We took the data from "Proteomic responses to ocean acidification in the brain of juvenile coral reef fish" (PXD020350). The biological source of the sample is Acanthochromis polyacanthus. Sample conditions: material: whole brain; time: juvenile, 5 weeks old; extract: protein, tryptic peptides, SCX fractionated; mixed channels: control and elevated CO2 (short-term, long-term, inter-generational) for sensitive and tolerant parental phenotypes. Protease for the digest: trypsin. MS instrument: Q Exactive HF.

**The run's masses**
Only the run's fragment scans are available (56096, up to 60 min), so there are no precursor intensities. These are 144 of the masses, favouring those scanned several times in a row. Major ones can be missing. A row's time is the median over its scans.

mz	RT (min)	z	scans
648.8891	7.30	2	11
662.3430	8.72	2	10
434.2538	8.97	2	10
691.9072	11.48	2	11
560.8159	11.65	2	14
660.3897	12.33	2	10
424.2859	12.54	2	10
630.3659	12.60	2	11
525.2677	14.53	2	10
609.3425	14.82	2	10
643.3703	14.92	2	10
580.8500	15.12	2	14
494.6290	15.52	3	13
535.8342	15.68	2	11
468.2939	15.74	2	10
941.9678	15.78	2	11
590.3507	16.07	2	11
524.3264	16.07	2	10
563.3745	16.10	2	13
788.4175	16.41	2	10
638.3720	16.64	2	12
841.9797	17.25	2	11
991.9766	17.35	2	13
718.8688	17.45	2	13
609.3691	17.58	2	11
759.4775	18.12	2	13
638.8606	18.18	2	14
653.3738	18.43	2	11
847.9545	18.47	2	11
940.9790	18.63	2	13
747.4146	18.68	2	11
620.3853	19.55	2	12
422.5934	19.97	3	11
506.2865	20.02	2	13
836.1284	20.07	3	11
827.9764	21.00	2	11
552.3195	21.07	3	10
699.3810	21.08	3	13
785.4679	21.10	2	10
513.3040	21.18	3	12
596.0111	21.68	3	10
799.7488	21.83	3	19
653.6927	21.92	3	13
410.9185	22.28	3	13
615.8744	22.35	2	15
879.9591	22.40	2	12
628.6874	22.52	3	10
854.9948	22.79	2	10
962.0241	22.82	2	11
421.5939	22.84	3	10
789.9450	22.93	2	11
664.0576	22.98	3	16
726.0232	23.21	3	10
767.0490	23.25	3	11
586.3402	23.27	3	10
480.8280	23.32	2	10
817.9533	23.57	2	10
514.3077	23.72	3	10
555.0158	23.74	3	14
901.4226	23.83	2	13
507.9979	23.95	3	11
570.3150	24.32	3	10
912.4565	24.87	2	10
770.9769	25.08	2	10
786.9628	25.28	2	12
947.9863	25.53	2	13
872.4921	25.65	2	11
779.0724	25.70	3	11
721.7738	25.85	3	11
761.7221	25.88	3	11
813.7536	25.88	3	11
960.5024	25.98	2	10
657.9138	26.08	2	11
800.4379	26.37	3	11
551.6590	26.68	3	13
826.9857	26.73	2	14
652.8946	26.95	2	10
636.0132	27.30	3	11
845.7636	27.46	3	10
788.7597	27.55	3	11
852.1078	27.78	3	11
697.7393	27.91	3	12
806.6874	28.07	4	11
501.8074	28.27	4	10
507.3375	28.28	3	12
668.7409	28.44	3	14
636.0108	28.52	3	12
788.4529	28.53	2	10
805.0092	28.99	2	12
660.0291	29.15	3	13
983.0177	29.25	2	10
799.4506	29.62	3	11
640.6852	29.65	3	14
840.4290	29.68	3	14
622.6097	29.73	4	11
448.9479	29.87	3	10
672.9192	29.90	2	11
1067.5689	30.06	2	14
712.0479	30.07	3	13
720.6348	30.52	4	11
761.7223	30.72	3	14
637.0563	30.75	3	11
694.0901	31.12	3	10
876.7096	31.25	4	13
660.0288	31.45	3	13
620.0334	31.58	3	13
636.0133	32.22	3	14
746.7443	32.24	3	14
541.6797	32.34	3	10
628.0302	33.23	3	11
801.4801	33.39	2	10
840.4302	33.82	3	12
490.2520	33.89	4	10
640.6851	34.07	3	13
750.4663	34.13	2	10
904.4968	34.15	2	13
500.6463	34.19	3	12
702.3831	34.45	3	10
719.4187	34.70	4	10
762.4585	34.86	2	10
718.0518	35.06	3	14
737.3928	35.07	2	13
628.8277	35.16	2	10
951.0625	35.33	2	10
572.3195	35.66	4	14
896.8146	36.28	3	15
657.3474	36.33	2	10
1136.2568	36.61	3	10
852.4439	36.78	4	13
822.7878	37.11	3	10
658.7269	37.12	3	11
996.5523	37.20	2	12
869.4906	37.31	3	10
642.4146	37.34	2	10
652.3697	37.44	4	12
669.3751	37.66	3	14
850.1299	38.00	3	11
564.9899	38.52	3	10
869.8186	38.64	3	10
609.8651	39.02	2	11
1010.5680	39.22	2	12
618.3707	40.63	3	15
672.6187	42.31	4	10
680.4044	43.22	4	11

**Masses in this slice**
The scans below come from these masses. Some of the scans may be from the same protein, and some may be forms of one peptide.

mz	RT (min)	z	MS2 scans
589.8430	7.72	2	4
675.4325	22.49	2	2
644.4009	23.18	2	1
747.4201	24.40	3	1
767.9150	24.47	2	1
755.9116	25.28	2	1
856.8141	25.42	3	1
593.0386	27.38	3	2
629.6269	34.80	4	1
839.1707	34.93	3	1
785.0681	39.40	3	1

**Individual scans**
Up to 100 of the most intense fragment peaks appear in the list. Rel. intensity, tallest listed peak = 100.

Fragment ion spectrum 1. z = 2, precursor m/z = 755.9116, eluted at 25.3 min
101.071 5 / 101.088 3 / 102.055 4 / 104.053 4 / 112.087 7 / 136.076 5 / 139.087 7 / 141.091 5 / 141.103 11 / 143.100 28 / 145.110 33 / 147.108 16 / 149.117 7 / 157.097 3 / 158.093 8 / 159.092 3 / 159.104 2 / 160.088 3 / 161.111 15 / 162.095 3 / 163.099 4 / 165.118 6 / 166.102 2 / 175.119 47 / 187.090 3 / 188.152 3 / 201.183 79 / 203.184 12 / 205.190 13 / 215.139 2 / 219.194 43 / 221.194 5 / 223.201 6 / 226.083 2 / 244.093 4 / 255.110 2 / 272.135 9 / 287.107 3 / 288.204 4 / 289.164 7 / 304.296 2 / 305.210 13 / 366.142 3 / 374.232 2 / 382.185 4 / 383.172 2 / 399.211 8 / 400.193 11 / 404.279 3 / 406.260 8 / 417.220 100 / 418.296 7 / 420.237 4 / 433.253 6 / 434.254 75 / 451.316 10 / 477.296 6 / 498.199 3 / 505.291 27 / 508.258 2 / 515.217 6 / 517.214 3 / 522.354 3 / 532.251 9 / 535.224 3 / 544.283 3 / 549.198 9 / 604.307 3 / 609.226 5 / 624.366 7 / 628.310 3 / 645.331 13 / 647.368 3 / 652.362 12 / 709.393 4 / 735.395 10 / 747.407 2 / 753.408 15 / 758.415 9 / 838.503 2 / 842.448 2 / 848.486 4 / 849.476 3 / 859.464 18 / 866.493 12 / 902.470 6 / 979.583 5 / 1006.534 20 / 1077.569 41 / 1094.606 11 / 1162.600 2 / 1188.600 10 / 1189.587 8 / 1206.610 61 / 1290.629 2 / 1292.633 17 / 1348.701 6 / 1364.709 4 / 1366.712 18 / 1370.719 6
Ranking: {"[iTRAQ8plex]-EAFTIIDQNR": 0.90, "[iTRAQ8plex]-EAFTLIDQNR": 0.10}
Protein: Myosin light chain 11 (A0A3Q1GUK1)
Assignments for the leading candidate:
  101.071 immonium Q
  102.055 immonium E
  112.087 immonium R-NH3
  158.093 y1-NH3
  175.119 y1
  215.139 int TI
  244.093 int DQ
  272.135 y2-NH3
  289.164 y2
  305.210 cleaved tag
  399.211 y3-H2O
  400.193 y3-NH3
  406.260 a1
  417.220 y3
  434.254 b1
  477.296 a2
  505.291 b2
  515.217 y4-NH3
  532.251 y4
  624.366 a3
  628.310 y5-NH3
  645.331 y5
  652.362 b3
  735.395 b4-H2O
  747.407 parent-NH3^2
  753.408 b4
  758.415 y6
  838.503 a5
  848.486 b5-H2O
  859.464 y7
  866.493 b5
  979.583 b6
  1006.534 y8
  1077.569 y9
  1094.606 b7

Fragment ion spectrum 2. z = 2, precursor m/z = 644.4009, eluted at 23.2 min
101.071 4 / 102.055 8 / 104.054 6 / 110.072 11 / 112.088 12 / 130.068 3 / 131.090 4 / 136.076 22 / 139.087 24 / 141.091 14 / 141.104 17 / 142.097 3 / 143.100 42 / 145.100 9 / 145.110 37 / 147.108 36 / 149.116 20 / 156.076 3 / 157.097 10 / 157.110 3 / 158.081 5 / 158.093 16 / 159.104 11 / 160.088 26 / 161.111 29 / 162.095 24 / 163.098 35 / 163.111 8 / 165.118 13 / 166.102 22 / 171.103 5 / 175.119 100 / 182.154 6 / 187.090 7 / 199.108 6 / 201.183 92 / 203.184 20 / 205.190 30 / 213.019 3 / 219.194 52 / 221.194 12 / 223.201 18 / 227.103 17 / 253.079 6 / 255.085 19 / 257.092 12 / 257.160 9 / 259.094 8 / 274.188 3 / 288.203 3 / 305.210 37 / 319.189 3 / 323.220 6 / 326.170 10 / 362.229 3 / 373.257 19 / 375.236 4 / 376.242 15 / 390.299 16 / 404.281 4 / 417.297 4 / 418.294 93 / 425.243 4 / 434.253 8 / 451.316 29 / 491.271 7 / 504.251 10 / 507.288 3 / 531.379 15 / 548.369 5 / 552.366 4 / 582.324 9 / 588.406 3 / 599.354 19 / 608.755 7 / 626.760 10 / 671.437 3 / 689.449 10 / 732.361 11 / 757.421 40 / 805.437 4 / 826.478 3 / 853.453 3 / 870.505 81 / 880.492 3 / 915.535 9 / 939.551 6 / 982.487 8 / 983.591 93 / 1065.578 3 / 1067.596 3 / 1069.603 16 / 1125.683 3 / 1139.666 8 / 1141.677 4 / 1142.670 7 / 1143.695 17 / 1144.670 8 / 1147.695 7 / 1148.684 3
Ranking: {"[iTRAQ8plex]-IIGTPEVVR": 0.99}
Protein: EH domain-containing protein 1 (A0A3Q1GDH7)
Assignments:
  102.055 immonium E
  112.088 immonium R-NH3
  157.110 y1-H2O
  158.093 y1-NH3
  175.119 y1
  257.160 y2-NH3
  274.188 y2
  326.170 int PEV
  373.257 y3
  390.299 a1
  418.294 b1
  531.379 b2
  582.324 y5-NH3
  588.406 b3
  599.354 y5
  671.437 b4-H2O
  689.449 b4
  757.421 y7
  870.505 y8
  915.535 b6

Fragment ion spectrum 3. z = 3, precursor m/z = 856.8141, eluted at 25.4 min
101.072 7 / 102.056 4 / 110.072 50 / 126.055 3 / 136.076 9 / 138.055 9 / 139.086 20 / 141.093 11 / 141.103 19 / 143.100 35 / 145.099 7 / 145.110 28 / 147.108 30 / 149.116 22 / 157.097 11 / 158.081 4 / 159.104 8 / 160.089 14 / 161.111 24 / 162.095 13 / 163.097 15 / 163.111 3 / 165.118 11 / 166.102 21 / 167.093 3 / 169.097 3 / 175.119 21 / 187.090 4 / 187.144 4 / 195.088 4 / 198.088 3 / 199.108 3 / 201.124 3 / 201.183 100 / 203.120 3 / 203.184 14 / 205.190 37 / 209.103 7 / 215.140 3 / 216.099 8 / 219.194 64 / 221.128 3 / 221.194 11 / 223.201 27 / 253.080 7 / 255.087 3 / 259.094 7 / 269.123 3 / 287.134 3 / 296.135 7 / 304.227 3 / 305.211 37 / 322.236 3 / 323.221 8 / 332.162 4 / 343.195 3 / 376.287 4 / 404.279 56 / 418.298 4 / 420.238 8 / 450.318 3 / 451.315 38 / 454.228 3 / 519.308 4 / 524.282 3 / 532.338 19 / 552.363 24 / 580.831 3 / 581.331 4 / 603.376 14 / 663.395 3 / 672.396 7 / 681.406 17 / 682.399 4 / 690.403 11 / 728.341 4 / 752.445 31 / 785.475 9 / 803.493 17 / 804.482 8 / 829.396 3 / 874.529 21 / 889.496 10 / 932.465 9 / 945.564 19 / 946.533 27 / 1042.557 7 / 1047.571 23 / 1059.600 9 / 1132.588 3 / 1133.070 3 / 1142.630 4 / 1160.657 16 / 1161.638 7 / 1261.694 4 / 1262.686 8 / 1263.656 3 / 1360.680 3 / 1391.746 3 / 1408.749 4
Ranking: {"[iTRAQ8plex]-VQASLAANTFTITGHAETK[iTRAQ8plex]": 0.99}
Protein: Transcription factor BTF3 (BTF3, A0A3Q1G5A9)
Assignments:
  101.072 immonium Q
  102.056 immonium E
  110.072 immonium H
  269.123 int QAS-H2O
  287.134 int QAS
  296.135 int TGH
  305.211 cleaved tag
  343.195 int ASLA
  376.287 a1
  404.279 b1
  451.315 y1
  524.282 y7^2
  532.338 b2
  552.363 y2
  580.831 y8^2
  581.331 y8^2 iso1
  603.376 b3
  663.395 y3-H2O
  672.396 b4-H2O
  681.406 y3
  690.403 b4
  752.445 y4
  785.475 b5-H2O
  803.493 b5
  874.529 b6
  889.496 y5
  945.564 b7
  946.533 y6
  1047.571 y7
  1059.600 b8
  1142.630 b9-H2O
  1160.657 b9
  1261.694 y9
  1391.746 b11-NH3
  1408.749 b11

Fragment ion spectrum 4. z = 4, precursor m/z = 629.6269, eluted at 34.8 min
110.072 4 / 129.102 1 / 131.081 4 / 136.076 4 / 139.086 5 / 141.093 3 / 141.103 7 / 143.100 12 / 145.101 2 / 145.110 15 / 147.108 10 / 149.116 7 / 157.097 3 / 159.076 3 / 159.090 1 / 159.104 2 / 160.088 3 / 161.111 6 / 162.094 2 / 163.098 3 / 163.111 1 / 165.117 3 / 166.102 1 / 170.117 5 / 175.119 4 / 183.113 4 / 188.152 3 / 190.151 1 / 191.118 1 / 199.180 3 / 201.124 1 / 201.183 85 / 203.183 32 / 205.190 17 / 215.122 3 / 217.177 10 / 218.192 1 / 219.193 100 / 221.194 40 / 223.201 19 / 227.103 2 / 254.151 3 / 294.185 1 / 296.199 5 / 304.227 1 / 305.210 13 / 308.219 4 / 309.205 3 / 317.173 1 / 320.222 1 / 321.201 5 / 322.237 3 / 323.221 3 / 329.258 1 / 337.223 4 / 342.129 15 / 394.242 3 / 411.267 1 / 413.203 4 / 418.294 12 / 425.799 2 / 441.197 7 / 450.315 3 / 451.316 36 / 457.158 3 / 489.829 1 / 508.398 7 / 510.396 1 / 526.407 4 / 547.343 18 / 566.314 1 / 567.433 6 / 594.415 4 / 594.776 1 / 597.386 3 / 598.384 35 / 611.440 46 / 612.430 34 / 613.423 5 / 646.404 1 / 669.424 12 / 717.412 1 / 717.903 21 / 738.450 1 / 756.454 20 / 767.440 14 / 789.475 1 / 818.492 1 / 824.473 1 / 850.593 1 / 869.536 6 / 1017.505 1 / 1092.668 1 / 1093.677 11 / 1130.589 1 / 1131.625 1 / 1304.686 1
Ranking: {"[iTRAQ8plex]-LK[iTRAQ8plex]GADPEDVILSAFK[iTRAQ8plex]": 0.99}
Protein: Myosin light chain 11 (A0A3Q1GUK1)
Assignments:
  305.210 cleaved tag
  342.129 int DPE
  418.294 b1
  425.799 b2^2
  441.197 int PEDV
  451.316 y1
  457.158 int DPED
  489.829 b4^2
  547.343 b5^2
  598.384 y2
  669.424 y3
  717.903 b8^2
  756.454 y4
  767.440 b9^2
  850.593 b2
  869.536 y5
  1093.677 b5

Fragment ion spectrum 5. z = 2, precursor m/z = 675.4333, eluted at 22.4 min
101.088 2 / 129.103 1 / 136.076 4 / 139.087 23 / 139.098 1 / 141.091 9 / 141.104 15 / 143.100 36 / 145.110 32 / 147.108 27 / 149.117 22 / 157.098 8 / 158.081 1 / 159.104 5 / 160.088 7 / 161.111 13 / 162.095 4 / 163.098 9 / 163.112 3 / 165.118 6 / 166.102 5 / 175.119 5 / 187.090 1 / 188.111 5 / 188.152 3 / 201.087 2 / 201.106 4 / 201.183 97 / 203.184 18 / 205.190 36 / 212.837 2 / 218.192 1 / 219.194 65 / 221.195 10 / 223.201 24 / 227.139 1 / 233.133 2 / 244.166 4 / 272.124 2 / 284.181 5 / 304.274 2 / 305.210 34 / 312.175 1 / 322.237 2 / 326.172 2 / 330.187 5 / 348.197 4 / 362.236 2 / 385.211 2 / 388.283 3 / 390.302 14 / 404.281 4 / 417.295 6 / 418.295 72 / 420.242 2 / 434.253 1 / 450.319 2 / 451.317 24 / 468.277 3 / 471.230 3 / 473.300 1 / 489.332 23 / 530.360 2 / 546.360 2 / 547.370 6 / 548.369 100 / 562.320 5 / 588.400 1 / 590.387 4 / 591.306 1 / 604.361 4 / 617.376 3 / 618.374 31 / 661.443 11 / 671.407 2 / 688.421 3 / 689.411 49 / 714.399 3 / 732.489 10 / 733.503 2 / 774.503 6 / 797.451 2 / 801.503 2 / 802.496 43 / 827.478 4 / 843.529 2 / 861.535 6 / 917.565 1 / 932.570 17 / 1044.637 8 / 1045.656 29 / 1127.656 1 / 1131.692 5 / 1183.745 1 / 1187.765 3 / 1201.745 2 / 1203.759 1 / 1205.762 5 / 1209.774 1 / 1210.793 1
Ranking: {"[iTRAQ8plex]-LAEALPK[iTRAQ8plex]": 0.99}
Protein: Transcription factor BTF3 (BTF3, A0A3Q1G5A9)
Assignments:
  272.124 int AEA
  305.210 cleaved tag
  390.302 a1
  418.295 b1
  451.317 y1
  489.332 b2
  530.360 y2-H2O
  548.369 y2
  618.374 b3
  671.407 b4-H2O
  689.411 b4
  732.489 y4
  774.503 a5
  802.496 b5
  843.529 y5-H2O
  861.535 y5
  932.570 y6

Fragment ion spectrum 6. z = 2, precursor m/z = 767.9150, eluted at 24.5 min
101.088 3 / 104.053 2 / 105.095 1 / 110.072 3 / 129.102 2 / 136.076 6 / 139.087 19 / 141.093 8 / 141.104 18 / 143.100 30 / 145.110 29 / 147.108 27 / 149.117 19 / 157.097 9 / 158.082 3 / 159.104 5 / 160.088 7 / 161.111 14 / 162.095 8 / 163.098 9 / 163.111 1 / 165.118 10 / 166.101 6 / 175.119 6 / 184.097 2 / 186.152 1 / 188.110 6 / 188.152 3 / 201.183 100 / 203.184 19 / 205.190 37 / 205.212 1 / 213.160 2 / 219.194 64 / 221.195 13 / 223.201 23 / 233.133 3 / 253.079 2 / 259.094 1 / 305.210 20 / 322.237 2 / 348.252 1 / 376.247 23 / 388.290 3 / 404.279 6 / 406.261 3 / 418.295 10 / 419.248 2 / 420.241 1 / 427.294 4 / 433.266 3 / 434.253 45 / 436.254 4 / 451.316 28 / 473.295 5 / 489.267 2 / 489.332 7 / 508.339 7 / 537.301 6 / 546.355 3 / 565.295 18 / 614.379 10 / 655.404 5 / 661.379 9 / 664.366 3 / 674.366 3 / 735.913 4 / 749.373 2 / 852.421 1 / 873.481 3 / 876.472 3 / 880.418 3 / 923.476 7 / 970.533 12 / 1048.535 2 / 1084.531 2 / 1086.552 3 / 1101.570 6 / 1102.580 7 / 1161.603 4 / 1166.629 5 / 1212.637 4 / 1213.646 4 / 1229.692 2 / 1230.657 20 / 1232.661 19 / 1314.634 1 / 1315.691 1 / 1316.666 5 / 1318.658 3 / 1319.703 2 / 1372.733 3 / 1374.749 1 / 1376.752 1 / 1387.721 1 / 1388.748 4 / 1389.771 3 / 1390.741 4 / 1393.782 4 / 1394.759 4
Ranking: {"[iTRAQ8plex]-EMPSMFGK[iTRAQ8plex]": 0.99}
Protein: EH domain-containing protein 1 (A0A3Q1GDH7)
Assignments:
  104.053 immonium M
  305.210 cleaved tag
  406.261 a1
  434.253 b1
  451.316 y1
  508.339 y2
  537.301 a2
  565.295 b2
  655.404 y3
  749.373 b4
  852.421 a5
  873.481 y5
  880.418 b5
  970.533 y6
  1101.570 y7
  1102.580 y7 iso1

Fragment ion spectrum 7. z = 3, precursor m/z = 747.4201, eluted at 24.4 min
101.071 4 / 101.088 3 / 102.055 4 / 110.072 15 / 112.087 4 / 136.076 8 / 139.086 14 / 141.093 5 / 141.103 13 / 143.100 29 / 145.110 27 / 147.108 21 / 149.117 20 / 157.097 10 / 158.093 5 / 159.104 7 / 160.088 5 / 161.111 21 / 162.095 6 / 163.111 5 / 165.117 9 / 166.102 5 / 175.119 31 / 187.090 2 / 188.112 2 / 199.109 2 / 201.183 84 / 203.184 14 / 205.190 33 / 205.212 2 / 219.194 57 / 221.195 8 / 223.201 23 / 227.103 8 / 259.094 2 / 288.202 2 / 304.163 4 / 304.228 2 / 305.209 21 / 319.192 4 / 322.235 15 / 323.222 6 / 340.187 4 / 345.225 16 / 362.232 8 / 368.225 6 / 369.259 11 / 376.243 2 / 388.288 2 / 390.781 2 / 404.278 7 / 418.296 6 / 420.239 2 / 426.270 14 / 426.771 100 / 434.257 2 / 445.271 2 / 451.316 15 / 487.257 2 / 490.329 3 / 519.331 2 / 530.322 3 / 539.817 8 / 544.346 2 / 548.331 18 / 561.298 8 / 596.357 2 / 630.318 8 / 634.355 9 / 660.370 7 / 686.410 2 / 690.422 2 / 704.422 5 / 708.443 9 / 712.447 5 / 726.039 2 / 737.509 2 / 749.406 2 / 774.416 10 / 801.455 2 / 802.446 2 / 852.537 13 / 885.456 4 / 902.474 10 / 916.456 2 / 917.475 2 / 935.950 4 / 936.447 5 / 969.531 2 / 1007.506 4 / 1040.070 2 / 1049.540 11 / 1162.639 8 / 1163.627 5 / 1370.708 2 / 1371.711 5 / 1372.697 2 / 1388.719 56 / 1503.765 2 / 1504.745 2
Ranking: {"[iTRAQ8plex]-K[iTRAQ8plex]DPELFQNVSEGLR": 0.99}
Protein: EH domain-containing protein 1 (A0A3Q1GDH7)
Assignments:
  101.071 immonium Q
  102.055 immonium E
  112.087 immonium R-NH3
  158.093 y1-NH3
  175.119 y1
  288.202 y2
  340.187 int PEL
  345.225 y3
  369.259 b1^2
  426.771 b2^2
  487.257 int PELF
  539.817 b4^2
  561.298 y5
  596.357 b5^2
  660.370 y6
  737.509 b1
  774.416 y7
  852.537 b2
  885.456 y8-NH3
  902.474 y8
  1049.540 y9
  1162.639 y10
  1370.708 y12-H2O
  1371.711 y12-NH3
  1388.719 y12
  1503.765 y13

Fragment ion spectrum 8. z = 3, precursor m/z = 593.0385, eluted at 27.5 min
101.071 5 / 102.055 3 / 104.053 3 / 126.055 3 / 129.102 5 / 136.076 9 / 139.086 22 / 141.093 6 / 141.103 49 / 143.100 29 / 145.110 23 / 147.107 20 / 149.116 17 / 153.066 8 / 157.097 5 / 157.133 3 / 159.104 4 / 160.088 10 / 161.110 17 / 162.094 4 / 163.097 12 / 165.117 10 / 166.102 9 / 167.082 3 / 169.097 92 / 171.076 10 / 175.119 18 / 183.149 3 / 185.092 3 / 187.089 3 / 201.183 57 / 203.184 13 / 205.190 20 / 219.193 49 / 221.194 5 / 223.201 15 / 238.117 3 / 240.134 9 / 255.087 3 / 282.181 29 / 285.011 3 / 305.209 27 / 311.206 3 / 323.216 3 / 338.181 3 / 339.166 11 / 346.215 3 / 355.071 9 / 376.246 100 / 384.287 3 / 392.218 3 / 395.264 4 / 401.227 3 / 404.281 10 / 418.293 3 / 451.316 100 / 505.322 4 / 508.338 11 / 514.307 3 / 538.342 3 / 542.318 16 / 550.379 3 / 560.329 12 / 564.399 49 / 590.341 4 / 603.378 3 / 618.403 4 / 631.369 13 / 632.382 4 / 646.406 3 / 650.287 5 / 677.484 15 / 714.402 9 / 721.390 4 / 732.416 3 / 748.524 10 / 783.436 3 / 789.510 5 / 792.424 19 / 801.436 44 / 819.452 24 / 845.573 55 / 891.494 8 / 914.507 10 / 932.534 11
Ranking: {"[iTRAQ8plex]-APSATSIPAILK[iTRAQ8plex]": 0.99}
Protein: Pre-mRNA-processing factor 19 (A0A3Q1GJN5)
Assignments:
  282.181 int IPA
  305.209 cleaved tag
  376.246 b1
  395.264 int IPAI
  451.316 y1
  542.318 b3-H2O
  560.329 b3
  564.399 y2
  603.378 a4
  631.369 b4
  677.484 y3
  714.402 b5-H2O
  732.416 b5
  748.524 y4
  801.436 b6-H2O
  819.452 b6
  845.573 y5
  932.534 b7

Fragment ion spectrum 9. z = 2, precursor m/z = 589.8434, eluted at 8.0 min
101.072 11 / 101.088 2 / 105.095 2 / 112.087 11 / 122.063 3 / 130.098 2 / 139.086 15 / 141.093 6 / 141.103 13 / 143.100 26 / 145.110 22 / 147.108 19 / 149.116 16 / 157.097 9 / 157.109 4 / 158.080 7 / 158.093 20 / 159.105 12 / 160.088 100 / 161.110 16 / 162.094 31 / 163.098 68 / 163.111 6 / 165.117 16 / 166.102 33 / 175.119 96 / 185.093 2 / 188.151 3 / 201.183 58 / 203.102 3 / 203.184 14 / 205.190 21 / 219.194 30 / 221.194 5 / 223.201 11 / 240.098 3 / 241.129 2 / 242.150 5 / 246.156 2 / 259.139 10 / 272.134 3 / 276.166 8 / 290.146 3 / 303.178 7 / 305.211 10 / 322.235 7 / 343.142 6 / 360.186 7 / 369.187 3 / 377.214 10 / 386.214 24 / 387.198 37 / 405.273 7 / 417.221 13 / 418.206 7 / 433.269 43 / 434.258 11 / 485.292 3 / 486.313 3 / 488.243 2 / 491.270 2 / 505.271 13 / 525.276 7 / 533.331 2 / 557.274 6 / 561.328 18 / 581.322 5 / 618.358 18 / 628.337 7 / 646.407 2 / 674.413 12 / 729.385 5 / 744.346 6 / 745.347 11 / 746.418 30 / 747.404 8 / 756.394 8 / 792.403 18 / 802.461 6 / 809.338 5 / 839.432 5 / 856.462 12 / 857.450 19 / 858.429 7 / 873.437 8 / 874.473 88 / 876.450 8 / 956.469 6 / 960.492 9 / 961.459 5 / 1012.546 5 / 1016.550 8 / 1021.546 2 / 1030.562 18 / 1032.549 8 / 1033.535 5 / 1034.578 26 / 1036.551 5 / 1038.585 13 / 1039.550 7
Ranking: {"[iTRAQ8plex]-QQLQTTR": 0.99}
Protein: Pre-mRNA-processing factor 19 (A0A3Q1GJN5)
Assignments:
  101.072 immonium Q
  112.087 immonium R-NH3
  157.109 y1-H2O
  158.093 y1-NH3
  175.119 y1
  259.139 y2-NH3
  276.166 y2
  305.211 cleaved tag
  360.186 y3-NH3
  377.214 y3
  405.273 a1
  433.269 b1
  488.243 y4-NH3
  505.271 y4
  533.331 a2
  561.328 b2
  581.322 parent-NH3^2
  618.358 y5
  674.413 b3
  729.385 y6-NH3
  746.418 y6
  802.461 b4

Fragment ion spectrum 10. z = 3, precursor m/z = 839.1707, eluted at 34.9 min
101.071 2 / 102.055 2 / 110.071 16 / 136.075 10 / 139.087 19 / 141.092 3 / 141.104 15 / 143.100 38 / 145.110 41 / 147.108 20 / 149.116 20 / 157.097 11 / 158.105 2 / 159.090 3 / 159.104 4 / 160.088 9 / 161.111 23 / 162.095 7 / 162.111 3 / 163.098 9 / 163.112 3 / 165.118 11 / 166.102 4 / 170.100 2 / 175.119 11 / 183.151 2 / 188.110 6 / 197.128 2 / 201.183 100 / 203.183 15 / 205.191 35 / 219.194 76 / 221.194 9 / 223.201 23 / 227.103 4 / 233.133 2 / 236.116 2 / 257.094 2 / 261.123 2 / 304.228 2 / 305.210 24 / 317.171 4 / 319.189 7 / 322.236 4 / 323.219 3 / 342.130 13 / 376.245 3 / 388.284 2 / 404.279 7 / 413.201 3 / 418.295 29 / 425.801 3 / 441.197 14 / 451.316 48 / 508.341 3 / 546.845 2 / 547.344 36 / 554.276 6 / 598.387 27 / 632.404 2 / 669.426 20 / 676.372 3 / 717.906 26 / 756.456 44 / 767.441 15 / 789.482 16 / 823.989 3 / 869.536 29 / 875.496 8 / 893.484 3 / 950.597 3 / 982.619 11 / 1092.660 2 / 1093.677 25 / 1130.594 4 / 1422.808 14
The same neutral mass as scan 4, at another charge and at about the same time. The peaks in common include that scan's b5^2, b8^2, b9^2, y1, y2, y3, y4 and y5.
Ranking: {"[iTRAQ8plex]-LK[iTRAQ8plex]GADPEDVILSAFK[iTRAQ8plex]": 0.99}
Protein: Myosin light chain 11 (A0A3Q1GUK1)
Assignments:
  102.055 immonium E
  305.210 cleaved tag
  342.130 int DPE
  418.295 b1
  425.801 b2^2
  441.197 int PEDV
  451.316 y1
  547.344 b5^2
  598.387 y2
  669.426 y3
  717.906 b8^2
  756.456 y4
  767.441 b9^2
  823.989 b10^2
  869.536 y5
  982.619 y6
  1093.677 b5
  1422.808 y10

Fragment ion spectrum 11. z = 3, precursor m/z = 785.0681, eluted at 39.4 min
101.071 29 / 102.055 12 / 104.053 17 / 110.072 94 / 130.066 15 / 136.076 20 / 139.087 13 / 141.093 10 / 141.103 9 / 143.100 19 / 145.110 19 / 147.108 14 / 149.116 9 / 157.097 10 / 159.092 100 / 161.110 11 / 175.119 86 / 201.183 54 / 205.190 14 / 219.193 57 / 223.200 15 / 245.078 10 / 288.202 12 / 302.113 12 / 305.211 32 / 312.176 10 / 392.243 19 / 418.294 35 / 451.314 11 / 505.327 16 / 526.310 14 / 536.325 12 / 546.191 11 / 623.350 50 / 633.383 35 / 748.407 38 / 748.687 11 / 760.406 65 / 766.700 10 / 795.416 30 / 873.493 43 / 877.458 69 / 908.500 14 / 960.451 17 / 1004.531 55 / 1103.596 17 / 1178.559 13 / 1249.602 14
Ranking: {"[iTRAQ8plex]-SLQDEWDAVMLHSFTLR with an M+1 precursor": 0.99}
Protein: Pre-mRNA-processing factor 19 (A0A3Q1GJN5)
Assignments:
  101.071 immonium Q
  102.055 immonium E
  104.053 immonium M
  110.072 immonium H
  159.092 immonium W
  175.119 y1
  245.078 int DE
  288.202 y2
  302.113 int WD
  305.211 cleaved tag
  312.176 y5^2
  392.243 b1
  505.327 b2
  536.325 y4
  623.350 y5
  633.383 b3
  748.407 b4
  760.406 y6
  873.493 y7
  877.458 b5
  1004.531 y8
  1103.596 y9
  1178.559 b7
  1249.602 b8

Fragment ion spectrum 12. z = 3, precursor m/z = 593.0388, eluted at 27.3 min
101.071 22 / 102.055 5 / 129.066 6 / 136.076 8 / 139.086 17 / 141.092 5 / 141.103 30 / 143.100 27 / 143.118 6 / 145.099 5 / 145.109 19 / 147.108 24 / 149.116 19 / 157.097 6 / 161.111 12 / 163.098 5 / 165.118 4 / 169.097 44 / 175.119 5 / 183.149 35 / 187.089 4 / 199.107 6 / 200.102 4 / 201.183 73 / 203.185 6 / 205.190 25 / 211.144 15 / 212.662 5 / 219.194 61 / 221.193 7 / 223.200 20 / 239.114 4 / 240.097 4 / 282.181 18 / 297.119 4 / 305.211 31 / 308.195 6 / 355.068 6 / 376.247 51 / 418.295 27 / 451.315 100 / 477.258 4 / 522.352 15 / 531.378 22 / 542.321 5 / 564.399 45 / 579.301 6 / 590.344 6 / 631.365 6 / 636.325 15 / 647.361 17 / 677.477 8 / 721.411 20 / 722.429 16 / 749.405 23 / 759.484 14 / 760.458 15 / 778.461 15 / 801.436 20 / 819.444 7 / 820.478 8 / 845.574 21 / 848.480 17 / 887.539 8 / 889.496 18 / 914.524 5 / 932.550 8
The same precursor as scan 8 and at about the same time. Shared peaks include that scan's b1, b4, b6, y1, y2, y3 and y5.
Ranking: {"[iTRAQ8plex]-APSATSIPAILK[iTRAQ8plex]": 0.99}
Protein: Pre-mRNA-processing factor 19 (A0A3Q1GJN5)
Assignments:
  282.181 int IPA
  305.211 cleaved tag
  376.247 b1
  451.315 y1
  542.321 b3-H2O
  564.399 y2
  631.365 b4
  677.477 y3
  801.436 b6-H2O
  819.444 b6
  845.574 y5
  914.524 b7-H2O

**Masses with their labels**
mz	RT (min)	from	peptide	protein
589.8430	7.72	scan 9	[iTRAQ8plex]-QQLQTTR	Pre-mRNA-processing factor 19 (A0A3Q1GJN5)
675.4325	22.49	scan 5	[iTRAQ8plex]-LAEALPK[iTRAQ8plex]	BTF3
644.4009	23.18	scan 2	[iTRAQ8plex]-IIGTPEVVR	EH domain-containing protein 1 (A0A3Q1GDH7)
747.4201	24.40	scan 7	[iTRAQ8plex]-K[iTRAQ8plex]DPELFQNVSEGLR	EH domain-containing protein 1 (A0A3Q1GDH7)
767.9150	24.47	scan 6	[iTRAQ8plex]-EMPSMFGK[iTRAQ8plex]	EH domain-containing protein 1 (A0A3Q1GDH7)
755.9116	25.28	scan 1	[iTRAQ8plex]-EAFTIIDQNR	Myosin light chain 11 (A0A3Q1GUK1)
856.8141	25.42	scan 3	[iTRAQ8plex]-VQASLAANTFTITGHAETK[iTRAQ8plex]	BTF3
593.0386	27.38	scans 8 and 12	[iTRAQ8plex]-APSATSIPAILK[iTRAQ8plex]	Pre-mRNA-processing factor 19 (A0A3Q1GJN5)
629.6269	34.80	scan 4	[iTRAQ8plex]-LK[iTRAQ8plex]GADPEDVILSAFK[iTRAQ8plex]	Myosin light chain 11 (A0A3Q1GUK1)
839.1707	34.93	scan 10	[iTRAQ8plex]-LK[iTRAQ8plex]GADPEDVILSAFK[iTRAQ8plex]	Myosin light chain 11 (A0A3Q1GUK1)
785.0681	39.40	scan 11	[iTRAQ8plex]-SLQDEWDAVMLHSFTLR with an M+1 precursor	Pre-mRNA-processing factor 19 (A0A3Q1GJN5)

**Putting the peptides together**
- Scans 1, 4 and 10: 2 peptides of Myosin light chain 11 (A0A3Q1GUK1). These scans cover residues 34-43 and 93-107 of its 170 residues.
- Scans 2, 6 and 7: 3 peptides of EH domain-containing protein 1 (A0A3Q1GDH7). These scans cover residues 8-21, 238-246 and 312-319 of its 532 residues.
- Scans 3 and 5: 2 peptides of Transcription factor BTF3 (BTF3, A0A3Q1G5A9). These scans cover residues 79-97 and 121-127 of its 162 residues.
- Scans 8, 9, 11 and 12: 3 peptides of Pre-mRNA-processing factor 19 (A0A3Q1GJN5). These scans cover residues 65-100 of its 505 residues.